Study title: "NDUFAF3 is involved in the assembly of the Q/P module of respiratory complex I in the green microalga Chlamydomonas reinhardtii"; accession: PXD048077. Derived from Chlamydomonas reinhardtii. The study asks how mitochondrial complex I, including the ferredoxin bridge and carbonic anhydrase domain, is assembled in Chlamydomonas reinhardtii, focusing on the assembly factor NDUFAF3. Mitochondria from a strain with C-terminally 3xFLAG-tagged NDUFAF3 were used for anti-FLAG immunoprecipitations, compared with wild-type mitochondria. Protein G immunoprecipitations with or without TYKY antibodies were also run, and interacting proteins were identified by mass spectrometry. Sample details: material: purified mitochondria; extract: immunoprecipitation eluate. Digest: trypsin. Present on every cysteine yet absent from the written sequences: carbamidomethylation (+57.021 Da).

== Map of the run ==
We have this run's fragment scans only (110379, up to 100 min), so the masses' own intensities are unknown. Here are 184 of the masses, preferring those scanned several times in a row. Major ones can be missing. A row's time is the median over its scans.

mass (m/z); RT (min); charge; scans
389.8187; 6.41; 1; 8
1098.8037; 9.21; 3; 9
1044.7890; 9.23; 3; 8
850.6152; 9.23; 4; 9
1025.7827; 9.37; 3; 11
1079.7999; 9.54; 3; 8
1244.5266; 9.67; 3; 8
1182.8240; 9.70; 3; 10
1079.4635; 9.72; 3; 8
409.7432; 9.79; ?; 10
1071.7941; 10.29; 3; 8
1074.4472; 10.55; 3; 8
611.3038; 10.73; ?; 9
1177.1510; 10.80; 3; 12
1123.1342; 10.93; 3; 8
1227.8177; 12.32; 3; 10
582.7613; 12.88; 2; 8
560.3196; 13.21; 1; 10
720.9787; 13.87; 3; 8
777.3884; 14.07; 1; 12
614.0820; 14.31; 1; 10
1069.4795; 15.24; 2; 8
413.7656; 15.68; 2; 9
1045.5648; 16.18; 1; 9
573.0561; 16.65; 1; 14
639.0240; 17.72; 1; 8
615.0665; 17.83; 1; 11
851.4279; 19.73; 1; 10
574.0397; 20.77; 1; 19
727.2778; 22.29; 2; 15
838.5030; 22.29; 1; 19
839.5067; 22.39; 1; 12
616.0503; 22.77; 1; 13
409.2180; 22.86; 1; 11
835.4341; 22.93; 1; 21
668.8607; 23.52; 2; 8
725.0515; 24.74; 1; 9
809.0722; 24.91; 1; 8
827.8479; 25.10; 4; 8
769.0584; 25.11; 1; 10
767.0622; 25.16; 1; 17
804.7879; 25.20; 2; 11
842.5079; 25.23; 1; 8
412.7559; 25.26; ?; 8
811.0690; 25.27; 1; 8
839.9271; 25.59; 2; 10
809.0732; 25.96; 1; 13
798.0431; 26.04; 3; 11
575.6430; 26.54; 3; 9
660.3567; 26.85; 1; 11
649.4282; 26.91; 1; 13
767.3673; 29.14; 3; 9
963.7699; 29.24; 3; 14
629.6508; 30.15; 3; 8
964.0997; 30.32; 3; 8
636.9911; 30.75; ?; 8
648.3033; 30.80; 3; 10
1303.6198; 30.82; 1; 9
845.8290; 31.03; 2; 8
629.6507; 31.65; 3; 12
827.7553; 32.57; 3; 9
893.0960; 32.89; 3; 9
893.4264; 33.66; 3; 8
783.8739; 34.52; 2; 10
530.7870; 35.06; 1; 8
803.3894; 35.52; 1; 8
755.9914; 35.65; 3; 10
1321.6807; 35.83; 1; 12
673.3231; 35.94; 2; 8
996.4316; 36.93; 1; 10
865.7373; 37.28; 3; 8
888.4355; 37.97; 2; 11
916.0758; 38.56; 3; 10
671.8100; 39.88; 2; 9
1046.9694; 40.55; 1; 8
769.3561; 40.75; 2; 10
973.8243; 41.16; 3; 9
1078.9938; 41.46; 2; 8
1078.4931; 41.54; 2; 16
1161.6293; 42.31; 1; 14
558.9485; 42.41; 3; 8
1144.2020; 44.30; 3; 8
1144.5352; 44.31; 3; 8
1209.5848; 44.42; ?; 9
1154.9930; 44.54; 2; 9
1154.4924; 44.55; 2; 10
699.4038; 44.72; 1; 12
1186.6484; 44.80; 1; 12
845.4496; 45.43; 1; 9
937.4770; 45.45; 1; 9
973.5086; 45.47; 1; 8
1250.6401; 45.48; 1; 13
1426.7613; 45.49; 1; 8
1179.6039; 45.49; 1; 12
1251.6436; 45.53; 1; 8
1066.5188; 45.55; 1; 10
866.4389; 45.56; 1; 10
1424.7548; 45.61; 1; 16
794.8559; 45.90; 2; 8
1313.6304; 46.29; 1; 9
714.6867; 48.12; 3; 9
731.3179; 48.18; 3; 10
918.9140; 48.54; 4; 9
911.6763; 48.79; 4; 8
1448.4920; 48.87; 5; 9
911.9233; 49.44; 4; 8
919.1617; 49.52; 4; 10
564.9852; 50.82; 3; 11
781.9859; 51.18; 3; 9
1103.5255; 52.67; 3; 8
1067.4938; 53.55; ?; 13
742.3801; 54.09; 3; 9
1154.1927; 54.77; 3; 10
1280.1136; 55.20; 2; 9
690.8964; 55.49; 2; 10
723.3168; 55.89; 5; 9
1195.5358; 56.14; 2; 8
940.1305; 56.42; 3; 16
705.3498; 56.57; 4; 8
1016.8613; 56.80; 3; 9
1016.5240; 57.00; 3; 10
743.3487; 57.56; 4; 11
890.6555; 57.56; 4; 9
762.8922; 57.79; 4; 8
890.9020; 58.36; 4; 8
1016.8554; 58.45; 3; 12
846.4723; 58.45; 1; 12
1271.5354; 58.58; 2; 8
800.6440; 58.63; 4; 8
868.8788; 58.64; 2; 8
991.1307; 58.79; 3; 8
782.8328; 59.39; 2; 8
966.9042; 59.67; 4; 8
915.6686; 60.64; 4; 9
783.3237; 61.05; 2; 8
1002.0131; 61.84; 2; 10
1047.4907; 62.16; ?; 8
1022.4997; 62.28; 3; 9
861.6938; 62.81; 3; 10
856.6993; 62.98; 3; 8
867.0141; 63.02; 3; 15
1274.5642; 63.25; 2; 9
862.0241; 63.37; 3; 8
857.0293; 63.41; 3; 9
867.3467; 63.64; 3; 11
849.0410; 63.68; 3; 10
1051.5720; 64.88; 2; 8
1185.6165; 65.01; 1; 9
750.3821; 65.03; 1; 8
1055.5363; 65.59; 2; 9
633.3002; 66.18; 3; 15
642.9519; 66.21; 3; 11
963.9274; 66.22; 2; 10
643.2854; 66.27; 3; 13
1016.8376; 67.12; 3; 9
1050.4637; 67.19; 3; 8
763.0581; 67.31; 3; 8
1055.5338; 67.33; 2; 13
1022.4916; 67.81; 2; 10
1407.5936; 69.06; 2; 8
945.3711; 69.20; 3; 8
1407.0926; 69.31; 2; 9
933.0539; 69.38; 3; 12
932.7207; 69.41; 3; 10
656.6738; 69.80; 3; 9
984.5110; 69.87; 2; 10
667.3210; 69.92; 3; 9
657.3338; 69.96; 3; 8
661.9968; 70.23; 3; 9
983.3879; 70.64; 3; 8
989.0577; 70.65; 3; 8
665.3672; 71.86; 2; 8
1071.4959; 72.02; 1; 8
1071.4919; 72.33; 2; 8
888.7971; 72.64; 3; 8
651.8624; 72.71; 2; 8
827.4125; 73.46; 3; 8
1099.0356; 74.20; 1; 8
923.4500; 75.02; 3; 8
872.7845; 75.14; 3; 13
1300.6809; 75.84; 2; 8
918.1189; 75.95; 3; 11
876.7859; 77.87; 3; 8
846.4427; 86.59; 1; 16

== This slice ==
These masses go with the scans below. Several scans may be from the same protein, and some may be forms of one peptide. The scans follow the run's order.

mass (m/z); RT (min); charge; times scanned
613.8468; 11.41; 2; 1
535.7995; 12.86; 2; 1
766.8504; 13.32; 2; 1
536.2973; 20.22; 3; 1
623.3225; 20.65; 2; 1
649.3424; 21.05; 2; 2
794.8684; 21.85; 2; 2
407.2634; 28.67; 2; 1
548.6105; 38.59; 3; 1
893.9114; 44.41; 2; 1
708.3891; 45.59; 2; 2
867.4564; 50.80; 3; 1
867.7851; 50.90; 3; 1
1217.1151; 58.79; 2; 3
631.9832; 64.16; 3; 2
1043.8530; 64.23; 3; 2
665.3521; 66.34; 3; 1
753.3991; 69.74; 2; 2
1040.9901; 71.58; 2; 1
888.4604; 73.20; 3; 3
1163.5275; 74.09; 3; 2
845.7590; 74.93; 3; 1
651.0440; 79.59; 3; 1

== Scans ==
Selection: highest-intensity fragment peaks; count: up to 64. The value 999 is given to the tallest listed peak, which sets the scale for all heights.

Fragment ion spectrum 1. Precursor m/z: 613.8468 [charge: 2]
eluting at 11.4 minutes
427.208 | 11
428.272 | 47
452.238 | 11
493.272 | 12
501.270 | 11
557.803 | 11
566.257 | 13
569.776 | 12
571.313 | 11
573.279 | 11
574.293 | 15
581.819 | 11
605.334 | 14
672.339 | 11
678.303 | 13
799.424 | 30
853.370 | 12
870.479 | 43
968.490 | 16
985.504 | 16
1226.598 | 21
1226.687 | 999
Proposed peptides:
  IKDVVEDPRR (confidence 90%)
Marked peaks:
* 1226.687 = prec
* 428.272 = y3
* 870.479 = y7
* 799.424 = b7
* 985.504 = y8
* 605.334 = prec-NH3 2+
* 672.339 = y5

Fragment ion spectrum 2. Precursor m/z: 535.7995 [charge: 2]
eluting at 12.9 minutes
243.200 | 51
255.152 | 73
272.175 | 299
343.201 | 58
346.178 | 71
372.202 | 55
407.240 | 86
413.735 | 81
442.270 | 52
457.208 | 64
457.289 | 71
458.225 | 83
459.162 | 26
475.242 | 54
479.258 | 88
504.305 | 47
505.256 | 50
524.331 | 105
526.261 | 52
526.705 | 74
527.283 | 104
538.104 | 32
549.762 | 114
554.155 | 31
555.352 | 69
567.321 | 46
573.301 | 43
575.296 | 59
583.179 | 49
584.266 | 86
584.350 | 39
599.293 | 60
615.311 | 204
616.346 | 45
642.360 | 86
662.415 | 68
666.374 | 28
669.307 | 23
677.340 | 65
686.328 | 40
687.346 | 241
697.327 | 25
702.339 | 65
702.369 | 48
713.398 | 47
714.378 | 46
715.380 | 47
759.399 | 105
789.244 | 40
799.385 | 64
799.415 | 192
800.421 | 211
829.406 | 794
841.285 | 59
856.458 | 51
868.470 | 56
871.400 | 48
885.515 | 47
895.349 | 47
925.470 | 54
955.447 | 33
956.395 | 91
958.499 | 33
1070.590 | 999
Relative to scan 1, the neutral mass is about 156.09 Da lighter. Recurring here: that scan's b7. Moved by the same mass: scan 1's y3 to 272.175 (y2 here), y7 to 714.378 (y6 here), y8 to 829.406 (y7 here).
Proposed peptides:
  IKDVVEDPR (confidence 99%)
Marked peaks:
* 1070.590 = prec
* 829.406 = y7
* 272.175 = y2
* 615.311 = y5
* 799.415 = b7
* 527.283 = prec-NH3 2+
* 479.258 = y8 2+
* 555.352 = b5
* 343.201 = internal KDV
* 442.270 = internal KDVV
* 714.378 = y6
* 666.374 = b6-H2O

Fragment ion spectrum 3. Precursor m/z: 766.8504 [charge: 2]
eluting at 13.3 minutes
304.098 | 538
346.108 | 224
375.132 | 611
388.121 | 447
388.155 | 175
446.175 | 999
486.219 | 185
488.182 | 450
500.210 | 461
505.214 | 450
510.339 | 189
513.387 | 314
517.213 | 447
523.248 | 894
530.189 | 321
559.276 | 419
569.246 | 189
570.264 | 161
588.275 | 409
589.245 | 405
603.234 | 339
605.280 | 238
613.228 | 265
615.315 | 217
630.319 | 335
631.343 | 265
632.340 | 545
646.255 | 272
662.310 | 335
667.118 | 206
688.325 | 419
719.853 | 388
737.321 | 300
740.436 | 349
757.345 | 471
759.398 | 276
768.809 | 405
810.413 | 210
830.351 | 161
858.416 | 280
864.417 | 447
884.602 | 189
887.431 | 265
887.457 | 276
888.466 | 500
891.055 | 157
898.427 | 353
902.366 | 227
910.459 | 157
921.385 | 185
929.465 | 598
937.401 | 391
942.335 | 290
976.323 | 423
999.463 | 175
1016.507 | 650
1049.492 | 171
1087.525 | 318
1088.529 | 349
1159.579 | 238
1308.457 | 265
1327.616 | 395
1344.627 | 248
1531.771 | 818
Proposed peptides:
  GMDAAAEQQQGGLEK (confidence 99%)
Marked peaks:
* 446.175 = b5
* 1016.507 = y9
* 375.132 = b4
* 304.098 = b3
* 517.213 = b6
* 1327.616 = y13-NH3
* 1088.529 = y10 13C
* 1087.525 = y10
* 759.398 = y7
* 887.457 = y8
* 646.255 = b7
* 631.343 = y6
* 1344.627 = y13
* 902.366 = b9
* 615.315 = y12 2+
* 999.463 = y9-NH3

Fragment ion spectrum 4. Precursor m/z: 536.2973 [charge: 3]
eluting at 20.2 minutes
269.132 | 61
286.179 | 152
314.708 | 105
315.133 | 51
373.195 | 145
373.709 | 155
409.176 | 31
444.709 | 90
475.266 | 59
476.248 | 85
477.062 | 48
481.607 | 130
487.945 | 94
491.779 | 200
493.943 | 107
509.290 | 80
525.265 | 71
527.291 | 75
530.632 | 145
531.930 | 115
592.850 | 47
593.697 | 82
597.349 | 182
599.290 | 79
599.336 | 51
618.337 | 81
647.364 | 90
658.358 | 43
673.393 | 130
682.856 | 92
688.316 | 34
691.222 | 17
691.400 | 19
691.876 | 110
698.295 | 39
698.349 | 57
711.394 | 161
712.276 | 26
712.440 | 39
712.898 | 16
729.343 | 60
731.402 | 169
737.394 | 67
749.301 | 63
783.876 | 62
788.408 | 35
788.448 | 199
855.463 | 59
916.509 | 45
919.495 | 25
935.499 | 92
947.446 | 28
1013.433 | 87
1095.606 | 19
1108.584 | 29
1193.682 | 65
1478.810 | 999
Proposed peptides:
  GAGGATPLHTALEAGKR (confidence 85%)
  something else (confidence 15%)
Marked peaks:
* 1478.810 = y15
* 491.779 = y9 2+
* 731.402 = y15-NH3 2+
* 711.394 = y14 2+
* 673.393 = y6
* 647.364 = y12 2+
* 1095.606 = y10

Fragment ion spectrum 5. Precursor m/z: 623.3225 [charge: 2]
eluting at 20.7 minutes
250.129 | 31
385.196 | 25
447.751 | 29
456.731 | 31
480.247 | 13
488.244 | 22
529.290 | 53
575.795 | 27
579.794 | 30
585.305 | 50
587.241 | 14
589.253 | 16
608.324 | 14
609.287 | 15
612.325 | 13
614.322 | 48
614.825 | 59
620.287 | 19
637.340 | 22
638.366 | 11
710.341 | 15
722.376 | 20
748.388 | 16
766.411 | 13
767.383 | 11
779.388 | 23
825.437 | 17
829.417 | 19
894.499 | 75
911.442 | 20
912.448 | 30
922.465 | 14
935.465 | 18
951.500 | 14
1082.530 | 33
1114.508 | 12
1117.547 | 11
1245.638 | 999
Proposed peptides:
  STYKETFLEK (confidence 90%)
Marked peaks:
* 1245.638 = prec
* 894.499 = y7
* 614.825 = prec-H2O 2+ 13C
* 529.290 = y8 2+
* 614.322 = prec-H2O 2+
* 1082.530 = b9-NH3
* 447.751 = y7 2+
* 748.388 = y6-H2O
* 609.287 = b5
* 710.341 = b6
* 766.411 = y6
* 480.247 = b4

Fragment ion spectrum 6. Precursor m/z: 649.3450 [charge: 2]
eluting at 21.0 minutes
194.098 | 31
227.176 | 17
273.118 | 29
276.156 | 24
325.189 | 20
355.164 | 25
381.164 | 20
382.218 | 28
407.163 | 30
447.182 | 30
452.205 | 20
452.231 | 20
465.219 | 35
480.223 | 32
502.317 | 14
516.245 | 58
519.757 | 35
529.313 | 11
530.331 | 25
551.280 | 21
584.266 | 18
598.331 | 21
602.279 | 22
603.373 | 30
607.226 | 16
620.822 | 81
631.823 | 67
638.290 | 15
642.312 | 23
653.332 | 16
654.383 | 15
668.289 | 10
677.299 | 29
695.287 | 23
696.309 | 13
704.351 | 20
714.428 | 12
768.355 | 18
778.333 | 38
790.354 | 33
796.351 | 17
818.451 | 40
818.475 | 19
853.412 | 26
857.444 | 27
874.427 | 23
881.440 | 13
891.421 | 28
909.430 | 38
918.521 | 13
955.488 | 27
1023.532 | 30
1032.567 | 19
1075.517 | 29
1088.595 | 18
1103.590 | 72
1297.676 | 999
Proposed peptides:
  GHADVSQTLLEK (confidence 99%)
Marked peaks:
* 620.822 = y11 2+
* 1103.590 = y10
* 818.451 = y7
* 909.430 = b9
* 778.333 = b8-H2O
* 480.223 = b5
* 603.373 = y5
* 677.299 = b7-H2O
* 891.421 = b9-H2O
* 276.156 = y2
* 1032.567 = y9
* 768.355 = a8
* 796.351 = b8
* 502.317 = y4
* 881.440 = a9

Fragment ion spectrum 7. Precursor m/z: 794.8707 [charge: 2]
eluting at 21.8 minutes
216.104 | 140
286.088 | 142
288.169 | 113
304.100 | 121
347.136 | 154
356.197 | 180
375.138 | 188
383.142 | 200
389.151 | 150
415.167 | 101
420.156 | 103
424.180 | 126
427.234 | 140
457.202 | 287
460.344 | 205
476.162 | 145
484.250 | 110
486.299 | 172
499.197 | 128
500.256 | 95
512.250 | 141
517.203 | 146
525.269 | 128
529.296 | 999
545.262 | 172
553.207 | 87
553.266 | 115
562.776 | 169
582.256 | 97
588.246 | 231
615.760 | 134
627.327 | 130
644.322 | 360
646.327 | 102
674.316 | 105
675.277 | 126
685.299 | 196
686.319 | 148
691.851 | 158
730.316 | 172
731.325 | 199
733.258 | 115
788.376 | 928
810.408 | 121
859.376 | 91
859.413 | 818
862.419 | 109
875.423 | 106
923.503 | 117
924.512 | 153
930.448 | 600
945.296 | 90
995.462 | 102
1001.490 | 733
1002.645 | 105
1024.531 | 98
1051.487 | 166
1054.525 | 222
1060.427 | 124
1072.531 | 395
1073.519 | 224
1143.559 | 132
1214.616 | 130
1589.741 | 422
Proposed peptides:
  MDGAAAAAAAGSDPDLGK (confidence 99%)
Marked peaks:
* 529.296 = y5
* 788.376 = y8
* 859.413 = y9
* 1001.490 = y11
* 930.448 = y10
* 1072.531 = y12
* 644.322 = y6
* 588.246 = b7
* 1054.525 = y12-H2O
* 375.138 = b4
* 730.316 = b9
* 347.136 = a4
* 517.203 = b6
* 286.088 = b3-H2O
* 1143.559 = y13
* 1214.616 = y14
* 499.197 = b6-H2O
* 1060.427 = b13
* 304.100 = b3

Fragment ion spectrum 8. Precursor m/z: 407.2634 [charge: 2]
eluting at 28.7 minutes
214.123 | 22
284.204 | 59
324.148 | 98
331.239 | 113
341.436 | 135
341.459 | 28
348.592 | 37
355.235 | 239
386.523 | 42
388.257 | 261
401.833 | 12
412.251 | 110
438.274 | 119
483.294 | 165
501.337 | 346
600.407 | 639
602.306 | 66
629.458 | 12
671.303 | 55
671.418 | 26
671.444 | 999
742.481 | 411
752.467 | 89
Proposed peptides:
  AAAVLGAIK (confidence 99%)
Marked peaks:
* 671.444 = y7
* 600.407 = y6
* 742.481 = y8
* 501.337 = y5
* 388.257 = y4
* 355.235 = internal AAVL
* 483.294 = b6
* 331.239 = y3

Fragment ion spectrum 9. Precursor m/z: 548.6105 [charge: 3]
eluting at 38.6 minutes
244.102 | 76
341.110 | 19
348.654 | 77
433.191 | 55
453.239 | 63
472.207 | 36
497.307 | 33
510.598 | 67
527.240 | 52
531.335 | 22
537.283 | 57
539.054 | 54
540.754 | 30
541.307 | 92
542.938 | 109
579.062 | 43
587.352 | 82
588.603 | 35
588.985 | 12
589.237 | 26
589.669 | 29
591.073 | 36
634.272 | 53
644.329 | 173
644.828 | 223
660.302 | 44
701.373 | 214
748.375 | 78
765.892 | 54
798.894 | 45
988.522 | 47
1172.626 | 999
Proposed peptides:
  GGELDPAVCVDSLRR (confidence 90%)
Marked peaks:
* 1172.626 = y10
* 644.828 = y11 2+ 13C
* 644.329 = y11 2+
* 542.938 = prec-NH3 3+
* 510.598 = y13 3+
* 453.239 = y7 2+
* 472.207 = b5
* 531.335 = y4

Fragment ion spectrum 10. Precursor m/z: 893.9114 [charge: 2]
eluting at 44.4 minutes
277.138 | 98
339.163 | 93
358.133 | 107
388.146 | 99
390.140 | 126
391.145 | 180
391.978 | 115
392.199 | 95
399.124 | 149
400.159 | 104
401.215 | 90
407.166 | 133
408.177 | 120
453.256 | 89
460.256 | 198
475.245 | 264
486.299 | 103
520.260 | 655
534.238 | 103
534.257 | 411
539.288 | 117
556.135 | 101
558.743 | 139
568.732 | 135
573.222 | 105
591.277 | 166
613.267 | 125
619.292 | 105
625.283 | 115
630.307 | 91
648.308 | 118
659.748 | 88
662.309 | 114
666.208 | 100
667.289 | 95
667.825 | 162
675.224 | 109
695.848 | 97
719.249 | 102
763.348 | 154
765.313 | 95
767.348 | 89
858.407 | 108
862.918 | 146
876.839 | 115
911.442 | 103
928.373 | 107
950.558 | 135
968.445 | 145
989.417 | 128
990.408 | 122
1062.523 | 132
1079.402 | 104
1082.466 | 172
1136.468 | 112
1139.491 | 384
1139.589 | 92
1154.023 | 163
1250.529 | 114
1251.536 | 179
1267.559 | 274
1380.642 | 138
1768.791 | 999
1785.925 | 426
Proposed peptides:
  QFMIQGGDFTAGN(deam)GTGGK (confidence 85%)
  something else (confidence 15%)
Marked peaks:
* 520.260 = b4
* 534.257 = y6
* 1139.491 = y13
* 1267.559 = y14
* 1082.466 = y12
* 591.277 = y7
* 763.348 = y9
* 1380.642 = y15
* 648.308 = b5
* 625.283 = y14-H2O 2+
* 662.309 = y8
* 1250.529 = y14-NH3
* 358.133 = internal QGGD
* 392.199 = internal FMI
* 630.307 = b5-H2O
* 401.215 = y5-H2O

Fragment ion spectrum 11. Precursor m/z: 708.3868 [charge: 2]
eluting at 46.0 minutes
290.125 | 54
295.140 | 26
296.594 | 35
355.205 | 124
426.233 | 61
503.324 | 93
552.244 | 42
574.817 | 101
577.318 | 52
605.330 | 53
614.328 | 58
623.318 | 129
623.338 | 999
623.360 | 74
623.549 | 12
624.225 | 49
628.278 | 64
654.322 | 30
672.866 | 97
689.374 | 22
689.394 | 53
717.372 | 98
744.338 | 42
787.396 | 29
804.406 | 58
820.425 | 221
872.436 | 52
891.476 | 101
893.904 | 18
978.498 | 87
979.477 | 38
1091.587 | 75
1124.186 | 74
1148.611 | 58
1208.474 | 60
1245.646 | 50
Proposed peptides:
  AVPGLSAMADKLSR (confidence 99%)
Marked peaks:
* 623.338 = y12 2+
* 820.425 = y7
* 891.476 = y8
* 574.817 = y11 2+
* 672.866 = y13 2+
* 503.324 = y4
* 978.498 = y9
* 1091.587 = y10
* 426.233 = internal PGLSA
* 614.328 = y12-H2O 2+
* 1148.611 = y11
* 689.394 = y6
* 1245.646 = y12

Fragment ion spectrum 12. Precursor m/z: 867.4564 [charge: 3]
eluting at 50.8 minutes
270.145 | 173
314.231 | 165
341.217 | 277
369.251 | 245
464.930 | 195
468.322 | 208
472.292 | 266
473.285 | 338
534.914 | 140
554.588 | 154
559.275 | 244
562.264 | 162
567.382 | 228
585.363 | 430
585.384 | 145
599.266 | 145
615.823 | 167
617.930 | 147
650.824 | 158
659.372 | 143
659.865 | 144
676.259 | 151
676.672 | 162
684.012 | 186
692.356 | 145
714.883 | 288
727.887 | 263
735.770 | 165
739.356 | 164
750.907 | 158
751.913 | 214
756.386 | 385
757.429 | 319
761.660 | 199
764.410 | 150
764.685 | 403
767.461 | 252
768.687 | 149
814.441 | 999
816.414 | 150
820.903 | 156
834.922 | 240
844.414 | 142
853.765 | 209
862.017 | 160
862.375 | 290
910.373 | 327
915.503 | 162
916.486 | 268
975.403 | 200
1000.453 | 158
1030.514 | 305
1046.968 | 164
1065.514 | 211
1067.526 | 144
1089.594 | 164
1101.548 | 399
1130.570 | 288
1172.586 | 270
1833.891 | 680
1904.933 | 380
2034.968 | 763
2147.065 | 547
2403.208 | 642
Proposed peptides:
  VVAALLEAGHQPNQAADTGGDIPLSR (confidence 99%)
Marked peaks:
* 814.441 = y8
* 1833.891 = y18
* 2147.065 = y21
* 585.363 = y5
* 1101.548 = y11
* 756.386 = y15 2+
* 1904.933 = y19
* 757.429 = y7
* 1030.514 = y10
* 714.883 = b14 2+
* 1130.570 = y22 2+
* 341.217 = b4
* 1172.586 = y12
* 472.292 = y4
* 767.461 = b8
* 369.251 = internal AALL
* 834.922 = b17-NH3 2+
* 567.382 = b6
* 1065.514 = y21-NH3 2+
* 1089.594 = b11
* 915.503 = y9
* 650.824 = y13 2+

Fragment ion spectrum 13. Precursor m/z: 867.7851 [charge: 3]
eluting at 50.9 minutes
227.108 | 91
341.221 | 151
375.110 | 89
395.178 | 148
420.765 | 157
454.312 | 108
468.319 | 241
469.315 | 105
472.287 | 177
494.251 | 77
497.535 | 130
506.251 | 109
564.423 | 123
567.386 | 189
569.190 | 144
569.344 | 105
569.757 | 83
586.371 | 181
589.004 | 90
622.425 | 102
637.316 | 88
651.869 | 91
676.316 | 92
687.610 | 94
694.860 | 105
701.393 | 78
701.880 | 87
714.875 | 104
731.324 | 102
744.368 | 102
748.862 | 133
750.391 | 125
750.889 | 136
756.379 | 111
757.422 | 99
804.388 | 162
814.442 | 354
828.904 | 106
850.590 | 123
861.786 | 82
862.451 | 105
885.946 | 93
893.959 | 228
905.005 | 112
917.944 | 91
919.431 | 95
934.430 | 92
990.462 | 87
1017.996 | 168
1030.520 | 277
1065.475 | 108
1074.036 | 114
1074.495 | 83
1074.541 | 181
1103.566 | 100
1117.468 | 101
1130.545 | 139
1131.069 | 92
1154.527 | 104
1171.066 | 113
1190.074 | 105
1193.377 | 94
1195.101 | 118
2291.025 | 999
Compared with scan 12, the neutral mass is about 0.99 Da heavier. Shared peaks include that scan's b4, b6, y4, y7, y8, y10 and y15 2+. Shifted by that mass, divided by the ion's charge: scan 12's y22 2+ to 1131.069.
Proposed peptides:
  VVAALLEAGHQ(deam)PNQAADTGGDIPLSR (confidence 60%)
  VVAALLEAGHQPN(deam)QAADTGGDIPLSR (confidence 15%)
  VVAALLEAGHQPNQ(deam)AADTGGDIPLSR (confidence 5%)
  something else (confidence 20%)
Localization is not certain.
Marked peaks under the best match:
* 814.442 = y8
* 1030.520 = y10
* 567.386 = b6
* 472.287 = y4
* 1017.996 = y20 2+
* 341.221 = b4
* 750.889 = b15 2+
* 756.379 = y15 2+
* 757.422 = y7
* 885.946 = b18-NH3 2+
* 1131.069 = y22 2+
* 917.944 = y18 2+
* 861.786 = prec-H2O 3+

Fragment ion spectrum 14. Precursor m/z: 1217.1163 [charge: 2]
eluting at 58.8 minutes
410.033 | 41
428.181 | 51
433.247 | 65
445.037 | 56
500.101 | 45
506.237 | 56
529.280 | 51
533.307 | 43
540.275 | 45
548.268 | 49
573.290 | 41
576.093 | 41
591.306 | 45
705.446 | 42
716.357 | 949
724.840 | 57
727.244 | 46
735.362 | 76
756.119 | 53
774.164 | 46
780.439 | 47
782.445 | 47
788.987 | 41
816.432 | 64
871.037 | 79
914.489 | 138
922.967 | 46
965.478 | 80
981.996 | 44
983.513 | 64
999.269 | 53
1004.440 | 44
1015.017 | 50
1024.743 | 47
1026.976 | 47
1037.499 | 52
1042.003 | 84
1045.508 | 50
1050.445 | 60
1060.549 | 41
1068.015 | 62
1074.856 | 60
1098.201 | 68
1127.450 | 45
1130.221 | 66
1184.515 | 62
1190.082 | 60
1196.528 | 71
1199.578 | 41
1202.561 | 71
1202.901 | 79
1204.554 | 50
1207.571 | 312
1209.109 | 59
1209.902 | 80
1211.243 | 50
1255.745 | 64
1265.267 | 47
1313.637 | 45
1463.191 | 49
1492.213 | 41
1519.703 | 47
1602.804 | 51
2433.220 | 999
Proposed peptides:
  VASFVSSGPDGSTLDVVVPADANTK (confidence 90%)
Marked peaks:
* 2433.220 = prec
* 716.357 = y7
* 914.489 = y9
* 965.478 = y20 2+
* 735.362 = b8
* 433.247 = y4
* 1015.017 = y21 2+
* 548.268 = y5
* 1519.703 = b16
* 591.306 = b6

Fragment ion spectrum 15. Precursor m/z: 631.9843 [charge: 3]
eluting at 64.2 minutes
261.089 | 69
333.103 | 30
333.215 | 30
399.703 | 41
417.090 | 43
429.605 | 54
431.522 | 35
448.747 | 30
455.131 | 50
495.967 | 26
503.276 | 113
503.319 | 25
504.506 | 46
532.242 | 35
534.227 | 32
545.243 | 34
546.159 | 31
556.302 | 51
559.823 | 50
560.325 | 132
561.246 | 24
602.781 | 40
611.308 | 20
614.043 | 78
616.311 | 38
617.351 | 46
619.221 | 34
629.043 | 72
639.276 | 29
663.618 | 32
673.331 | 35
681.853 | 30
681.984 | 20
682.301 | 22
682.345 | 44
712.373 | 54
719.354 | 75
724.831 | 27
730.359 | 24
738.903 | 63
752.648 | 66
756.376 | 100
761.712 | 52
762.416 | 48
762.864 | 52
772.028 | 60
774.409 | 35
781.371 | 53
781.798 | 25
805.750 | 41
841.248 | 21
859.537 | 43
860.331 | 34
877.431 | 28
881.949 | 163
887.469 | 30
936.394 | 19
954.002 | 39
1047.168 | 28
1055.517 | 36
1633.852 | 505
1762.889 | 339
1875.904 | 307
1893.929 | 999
Proposed peptides:
  MESALEDLKDAGMGLVSK (confidence 99%)
Marked peaks:
* 1893.929 = prec
* 1633.852 = y16
* 1762.889 = y17
* 881.949 = y17 2+
* 503.276 = y10 2+
* 261.089 = b2
* 781.371 = b15 2+
* 559.823 = y11 2+
* 762.416 = y8
* 673.331 = y13-NH3 2+
* 532.242 = b5
* 333.215 = y3
* 681.853 = y13 2+
* 877.431 = y9
* 724.831 = b14 2+
* 503.319 = y5

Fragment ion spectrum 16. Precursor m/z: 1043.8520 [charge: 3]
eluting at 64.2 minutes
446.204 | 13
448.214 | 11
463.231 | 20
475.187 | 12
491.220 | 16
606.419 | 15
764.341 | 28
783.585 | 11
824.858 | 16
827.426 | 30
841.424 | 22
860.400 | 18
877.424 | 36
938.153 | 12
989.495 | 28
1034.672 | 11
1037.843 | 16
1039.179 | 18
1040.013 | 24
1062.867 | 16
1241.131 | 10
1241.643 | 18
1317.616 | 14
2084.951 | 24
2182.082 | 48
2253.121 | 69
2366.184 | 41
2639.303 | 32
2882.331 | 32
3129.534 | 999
Proposed peptides:
  YGGNVCLLATTADAADDLPEKLPAAAGGGAGGR (confidence 60%)
  something else (confidence 40%)
Marked peaks:
* 3129.534 = prec
* 2253.121 = y25
* 2182.082 = y24
* 2366.184 = y26
* 877.424 = b8
* 2639.303 = y28
* 764.341 = b7
* 989.495 = y32 3+
* 841.424 = y11
* 463.231 = a5
* 860.400 = b8-NH3
* 491.220 = b5
* 1037.843 = prec-H2O 3+

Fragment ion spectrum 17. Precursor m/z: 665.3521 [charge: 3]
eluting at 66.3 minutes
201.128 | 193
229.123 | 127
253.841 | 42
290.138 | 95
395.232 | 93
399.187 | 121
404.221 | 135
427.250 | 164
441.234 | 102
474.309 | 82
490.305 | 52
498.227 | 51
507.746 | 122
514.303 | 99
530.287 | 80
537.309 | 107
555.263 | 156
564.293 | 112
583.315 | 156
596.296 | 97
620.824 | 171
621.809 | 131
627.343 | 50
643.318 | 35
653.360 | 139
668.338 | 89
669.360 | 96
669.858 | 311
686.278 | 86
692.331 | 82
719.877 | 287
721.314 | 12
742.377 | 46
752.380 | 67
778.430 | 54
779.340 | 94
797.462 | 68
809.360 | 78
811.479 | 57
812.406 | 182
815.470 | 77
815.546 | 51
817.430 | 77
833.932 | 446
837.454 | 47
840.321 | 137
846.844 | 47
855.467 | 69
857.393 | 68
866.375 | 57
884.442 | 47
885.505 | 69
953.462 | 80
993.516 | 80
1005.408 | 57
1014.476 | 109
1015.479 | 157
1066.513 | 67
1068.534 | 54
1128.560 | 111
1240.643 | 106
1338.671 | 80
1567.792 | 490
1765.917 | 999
Proposed peptides:
  EVVVETPLLMAVASHQDR (confidence 99%)
Marked peaks:
* 1765.917 = y16
* 1567.792 = y14
* 833.932 = y15 2+
* 719.877 = y13 2+
* 812.406 = y7
* 620.824 = y11 2+
* 427.250 = b4
* 555.263 = y4
* 507.746 = y9 2+
* 564.293 = y10 2+
* 1014.476 = y9
* 1240.643 = y11
* 441.234 = internal ETPL
* 669.360 = y12 2+

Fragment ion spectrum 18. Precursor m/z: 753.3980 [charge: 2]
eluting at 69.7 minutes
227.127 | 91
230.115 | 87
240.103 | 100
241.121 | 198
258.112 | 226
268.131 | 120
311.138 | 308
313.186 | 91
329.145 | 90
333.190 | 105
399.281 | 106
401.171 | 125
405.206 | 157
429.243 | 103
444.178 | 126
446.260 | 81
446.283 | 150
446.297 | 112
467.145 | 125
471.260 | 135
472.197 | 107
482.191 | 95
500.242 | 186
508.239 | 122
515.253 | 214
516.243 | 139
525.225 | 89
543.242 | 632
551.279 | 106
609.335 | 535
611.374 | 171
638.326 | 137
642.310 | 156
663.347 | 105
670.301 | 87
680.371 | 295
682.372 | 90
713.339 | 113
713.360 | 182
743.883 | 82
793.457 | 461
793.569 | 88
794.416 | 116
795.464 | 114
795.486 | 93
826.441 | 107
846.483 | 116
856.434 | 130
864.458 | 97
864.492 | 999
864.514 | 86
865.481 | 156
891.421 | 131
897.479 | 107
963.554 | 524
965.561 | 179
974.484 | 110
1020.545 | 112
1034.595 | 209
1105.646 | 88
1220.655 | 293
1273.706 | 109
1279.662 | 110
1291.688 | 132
Proposed peptides:
  DVADAAVALAYLGTR (confidence 99%)
Marked peaks:
* 864.492 = y8
* 543.242 = b6
* 609.335 = y5
* 963.554 = y9
* 793.457 = y7
* 680.371 = y6
* 1220.655 = y12
* 1034.595 = y10
* 642.310 = b7
* 1291.688 = y13
* 401.171 = b4
* 268.131 = b3-H2O
* 846.483 = y8-H2O
* 713.339 = b8
* 1273.706 = y13-H2O
* 472.197 = b5
* 826.441 = b9
* 897.479 = b10
* 333.190 = y3
* 663.347 = y6-NH3
* 429.243 = y4-NH3
* 313.186 = internal AAVA
* 329.145 = internal ADAA
* 525.225 = b6-H2O
* 1105.646 = y11

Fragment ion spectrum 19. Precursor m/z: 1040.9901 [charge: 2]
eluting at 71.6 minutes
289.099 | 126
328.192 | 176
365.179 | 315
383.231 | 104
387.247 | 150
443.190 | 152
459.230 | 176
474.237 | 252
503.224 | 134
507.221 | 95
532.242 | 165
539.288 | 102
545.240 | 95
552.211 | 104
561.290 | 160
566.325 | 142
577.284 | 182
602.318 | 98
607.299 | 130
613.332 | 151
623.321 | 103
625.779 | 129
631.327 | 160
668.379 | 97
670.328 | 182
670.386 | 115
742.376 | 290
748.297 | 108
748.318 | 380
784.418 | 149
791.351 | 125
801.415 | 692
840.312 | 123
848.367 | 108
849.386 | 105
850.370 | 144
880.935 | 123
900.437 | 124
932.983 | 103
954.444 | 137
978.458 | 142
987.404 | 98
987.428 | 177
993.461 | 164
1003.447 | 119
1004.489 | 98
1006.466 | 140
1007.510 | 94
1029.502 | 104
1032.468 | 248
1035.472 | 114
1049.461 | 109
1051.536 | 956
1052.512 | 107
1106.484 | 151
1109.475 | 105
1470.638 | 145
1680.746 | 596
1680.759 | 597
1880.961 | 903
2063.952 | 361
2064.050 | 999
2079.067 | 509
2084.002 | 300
Proposed peptides:
  EGLTPLMYAAWGCAPNAMK (confidence 90%)
Marked peaks:
* 1680.759 = y15
* 742.376 = b7
* 1032.468 = prec-NH3 2+
* 631.327 = y6
* 1470.638 = y13
* 791.351 = y7
* 848.367 = y8
* 1029.502 = b10-H2O

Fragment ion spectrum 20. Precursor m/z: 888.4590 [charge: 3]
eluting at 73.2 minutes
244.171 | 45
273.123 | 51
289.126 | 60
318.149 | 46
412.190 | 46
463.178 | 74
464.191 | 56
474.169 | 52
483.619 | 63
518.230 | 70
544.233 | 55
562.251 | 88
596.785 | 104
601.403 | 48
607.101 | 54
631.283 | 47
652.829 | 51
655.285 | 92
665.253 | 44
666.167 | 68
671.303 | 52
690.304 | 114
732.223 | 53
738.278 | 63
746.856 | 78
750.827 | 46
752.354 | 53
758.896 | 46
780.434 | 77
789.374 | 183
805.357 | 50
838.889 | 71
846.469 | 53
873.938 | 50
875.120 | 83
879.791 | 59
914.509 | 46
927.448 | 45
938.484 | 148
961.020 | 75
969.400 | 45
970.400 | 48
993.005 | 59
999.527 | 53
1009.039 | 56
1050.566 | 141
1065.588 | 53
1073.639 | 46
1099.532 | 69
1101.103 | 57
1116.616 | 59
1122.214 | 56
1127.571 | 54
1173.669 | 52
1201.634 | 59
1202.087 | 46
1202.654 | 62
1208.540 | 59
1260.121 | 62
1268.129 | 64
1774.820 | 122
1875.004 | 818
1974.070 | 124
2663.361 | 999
Proposed peptides:
  DAFEVQVPSMGESITEGTIANVLKK (confidence 90%)
Marked peaks:
* 2663.361 = prec
* 1875.004 = y18
* 789.374 = b7
* 1974.070 = y19
* 690.304 = b6
* 562.251 = b5
* 780.434 = y15 2+
* 463.178 = b4
* 1101.103 = y21 2+
* 544.233 = b5-H2O
* 1173.669 = y11
* 601.403 = y5

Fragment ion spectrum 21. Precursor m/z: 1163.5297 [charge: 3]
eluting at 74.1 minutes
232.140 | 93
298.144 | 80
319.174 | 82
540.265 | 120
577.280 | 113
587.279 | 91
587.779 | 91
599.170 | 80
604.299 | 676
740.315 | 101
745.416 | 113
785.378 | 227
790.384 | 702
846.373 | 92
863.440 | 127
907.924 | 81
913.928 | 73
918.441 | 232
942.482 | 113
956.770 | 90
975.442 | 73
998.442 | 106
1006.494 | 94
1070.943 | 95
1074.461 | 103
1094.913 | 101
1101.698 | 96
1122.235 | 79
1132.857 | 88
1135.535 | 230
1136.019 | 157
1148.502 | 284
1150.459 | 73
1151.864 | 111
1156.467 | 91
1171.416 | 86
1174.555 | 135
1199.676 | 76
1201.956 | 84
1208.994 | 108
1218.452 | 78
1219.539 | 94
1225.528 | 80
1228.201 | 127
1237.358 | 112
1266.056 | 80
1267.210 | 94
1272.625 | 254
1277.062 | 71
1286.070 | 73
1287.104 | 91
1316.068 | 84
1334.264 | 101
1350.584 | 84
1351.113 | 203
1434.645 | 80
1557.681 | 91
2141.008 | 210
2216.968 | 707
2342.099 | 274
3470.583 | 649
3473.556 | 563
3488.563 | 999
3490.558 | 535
Proposed peptides:
  RGGPAEDYLDVVPEALEAEEEADDGAWDLGSGR (confidence 90%)
Marked peaks:
* 3488.563 = prec
* 2216.968 = y21
* 790.384 = y7
* 604.299 = y6
* 1148.502 = y11
* 1272.625 = b12
* 918.441 = y9
* 1135.535 = b21 2+
* 785.378 = b15 2+
* 2141.008 = b20
* 540.265 = internal PEALE
* 1006.494 = b19 2+
* 1219.539 = y12
* 232.140 = y2
* 846.373 = b8
* 587.779 = b11 2+ 13C
* 587.279 = b11 2+
* 319.174 = y3
* 1434.645 = b27-NH3 2+
* 1286.070 = b24 2+
* 1277.062 = b24-H2O 2+

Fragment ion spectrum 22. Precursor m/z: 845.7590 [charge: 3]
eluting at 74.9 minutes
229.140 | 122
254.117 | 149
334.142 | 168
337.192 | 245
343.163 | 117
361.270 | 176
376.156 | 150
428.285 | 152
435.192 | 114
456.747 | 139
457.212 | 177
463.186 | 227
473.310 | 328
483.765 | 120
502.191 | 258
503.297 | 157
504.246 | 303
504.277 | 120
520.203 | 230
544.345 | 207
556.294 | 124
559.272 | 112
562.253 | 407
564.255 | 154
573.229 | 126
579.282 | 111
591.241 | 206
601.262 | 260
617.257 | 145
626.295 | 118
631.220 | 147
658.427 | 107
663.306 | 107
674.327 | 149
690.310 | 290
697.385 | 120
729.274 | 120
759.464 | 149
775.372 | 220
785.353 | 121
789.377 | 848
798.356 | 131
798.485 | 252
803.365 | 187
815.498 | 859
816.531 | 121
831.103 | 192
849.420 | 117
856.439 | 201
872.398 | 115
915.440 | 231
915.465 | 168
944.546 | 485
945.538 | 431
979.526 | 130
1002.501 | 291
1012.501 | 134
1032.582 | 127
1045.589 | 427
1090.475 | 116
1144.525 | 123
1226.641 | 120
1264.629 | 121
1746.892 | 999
Compared with scan 20, the neutral mass is about 128.10 Da lighter. Shared peaks include that scan's b4, b5, b6 and b7. Moved by the same mass: scan 20's y5 to 473.310 (y4 here), y11 to 1045.589 (y10 here), y18 to 1746.892 (y17 here).
Proposed peptides:
  DAFEVQVPSMGESITEGTIANVLK (confidence 90%)
Marked peaks:
* 1746.892 = y17
* 815.498 = y8
* 789.377 = b7
* 944.546 = y9
* 1045.589 = y10
* 562.253 = b5
* 473.310 = y4
* 504.246 = internal FEVQ
* 690.310 = b6
* 798.485 = y8-NH3
* 463.186 = b4
* 544.345 = y5
* 334.142 = b3

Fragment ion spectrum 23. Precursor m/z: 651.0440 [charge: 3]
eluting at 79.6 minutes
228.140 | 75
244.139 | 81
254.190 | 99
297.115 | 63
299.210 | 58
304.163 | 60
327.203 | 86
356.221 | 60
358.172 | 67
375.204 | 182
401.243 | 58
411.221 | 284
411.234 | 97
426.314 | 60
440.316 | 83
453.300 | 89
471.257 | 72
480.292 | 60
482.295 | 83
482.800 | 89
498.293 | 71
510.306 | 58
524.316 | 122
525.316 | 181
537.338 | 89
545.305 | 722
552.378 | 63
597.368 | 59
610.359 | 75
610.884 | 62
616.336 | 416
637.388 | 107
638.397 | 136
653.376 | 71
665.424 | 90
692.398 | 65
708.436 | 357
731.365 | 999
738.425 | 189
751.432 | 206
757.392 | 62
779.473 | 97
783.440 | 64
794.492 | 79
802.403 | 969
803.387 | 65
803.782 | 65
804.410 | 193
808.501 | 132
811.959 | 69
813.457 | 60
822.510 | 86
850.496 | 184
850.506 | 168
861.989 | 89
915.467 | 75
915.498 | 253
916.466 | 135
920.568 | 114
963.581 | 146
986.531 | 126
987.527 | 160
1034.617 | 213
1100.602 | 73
Proposed peptides:
  VGAVPLAELLALADAGLAER selected as M+2 (confidence 99%)
Marked peaks:
* 731.365 = y7
* 802.403 = y8
* 545.305 = y5
* 616.336 = y6
* 411.221 = internal PLAE
* 915.498 = y9
* 1034.617 = b11
* 375.204 = y3
* 850.506 = b9
* 987.527 = y10 13C
* 963.581 = b10
* 638.397 = internal PLAELL 13C
* 986.531 = y10
* 637.388 = internal PLAELL
* 537.338 = b6
* 327.203 = b4
* 822.510 = a9
* 471.257 = y4-NH3
* 811.959 = y16 2+
* 358.172 = y3-NH3
* 304.163 = y2
* 356.221 = internal ELL
* 299.210 = a4

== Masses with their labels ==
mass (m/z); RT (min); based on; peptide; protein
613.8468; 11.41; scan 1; IKDVVEDPRR; dihydrolipoyllysine-residue succinyltransferase (A8ITS8)
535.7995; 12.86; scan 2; IKDVVEDPR; dihydrolipoyllysine-residue succinyltransferase (A8ITS8)
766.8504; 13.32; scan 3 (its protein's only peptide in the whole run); GMDAAAEQQQGGLEK; Large ribosomal subunit protein bL9c (A0A2K3DRF9) (rests on one peptide)
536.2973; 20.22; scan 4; GAGGATPLHTALEAGKR; Flagellar associated protein (A0A2K3CXH6)
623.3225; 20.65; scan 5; STYKETFLEK; dihydrolipoyllysine-residue succinyltransferase (A8ITS8)
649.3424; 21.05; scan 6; GHADVSQTLLEK; Flagellar associated protein (A0A2K3CXH6)
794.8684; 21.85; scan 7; MDGAAAAAAAGSDPDLGK; Flagellar associated protein (A0A2K3CXH6)
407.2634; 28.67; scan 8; AAAVLGAIK; Uncharacterized protein (A8J4Z4)
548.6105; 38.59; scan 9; GGELDPAVCVDSLRR; Flagellar associated protein (A0A2K3CXH6)
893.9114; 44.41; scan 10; QFMIQGGDFTAGN(deam)GTGGK; Peptidyl-prolyl cis-trans isomerase (A8JDL5)
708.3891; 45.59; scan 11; AVPGLSAMADKLSR; Uncharacterized protein (A8J4Z4)
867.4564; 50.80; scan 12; VVAALLEAGHQPNQAADTGGDIPLSR; Flagellar associated protein (A0A2K3CXH6)
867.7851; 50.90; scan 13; VVAALLEAGHQ(deam)PNQAADTGGDIPLSR (uncertain); Flagellar associated protein (A0A2K3CXH6), if the peptide is right
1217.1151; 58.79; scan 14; VASFVSSGPDGSTLDVVVPADANTK; Uncharacterized protein (A8J4Z4)
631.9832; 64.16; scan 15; MESALEDLKDAGMGLVSK; Flagellar associated protein (A0A2K3CXH6)
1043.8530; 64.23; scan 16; YGGNVCLLATTADAADDLPEKLPAAAGGGAGGR (uncertain); Flagellar associated protein (A0A2K3CXH6), if the peptide is right
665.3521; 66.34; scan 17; EVVVETPLLMAVASHQDR; Flagellar associated protein (A0A2K3CXH6)
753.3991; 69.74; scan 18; DVADAAVALAYLGTR; Uncharacterized protein (A8J4Z4)
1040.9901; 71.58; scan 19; EGLTPLMYAAWGCAPNAMK; Flagellar associated protein (A0A2K3CXH6)
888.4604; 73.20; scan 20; DAFEVQVPSMGESITEGTIANVLKK; dihydrolipoyllysine-residue succinyltransferase (A8ITS8)
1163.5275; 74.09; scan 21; RGGPAEDYLDVVPEALEAEEEADDGAWDLGSGR; Flagellar associated protein (A0A2K3CXH6)
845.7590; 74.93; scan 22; DAFEVQVPSMGESITEGTIANVLK; dihydrolipoyllysine-residue succinyltransferase (A8ITS8)
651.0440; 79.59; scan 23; VGAVPLAELLALADAGLAER selected as M+2; Flagellar associated protein (A0A2K3CXH6)

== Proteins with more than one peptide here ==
- Scans 1, 2, 5, 20 and 22: 5 peptides of dihydrolipoyllysine-residue succinyltransferase (CHLRE_07g343700v5, A8ITS8). These scans cover residues 82-106, 263-272 and 436-445 of its 450 residues.
- Scans 4, 6, 7, 9, 12, 15, 17, 19, 21 and 23: 10 peptides of Flagellar associated protein (CHLRE_14g614850v5, A0A2K3CXH6). These scans cover residues 102-118, 278-292, 338-349, 404-447, 556-574, 696-746, 1209-1226 and 1259-1278 of its 2057 residues. Scans 13 and 16 may belong here too.
- Scans 8, 11, 14 and 18: 4 peptides of Uncharacterized protein (CHLRE_09g415550v5, A8J4Z4). These scans cover residues 63-77, 392-416, 469-477 and 479-492 of its 494 residues.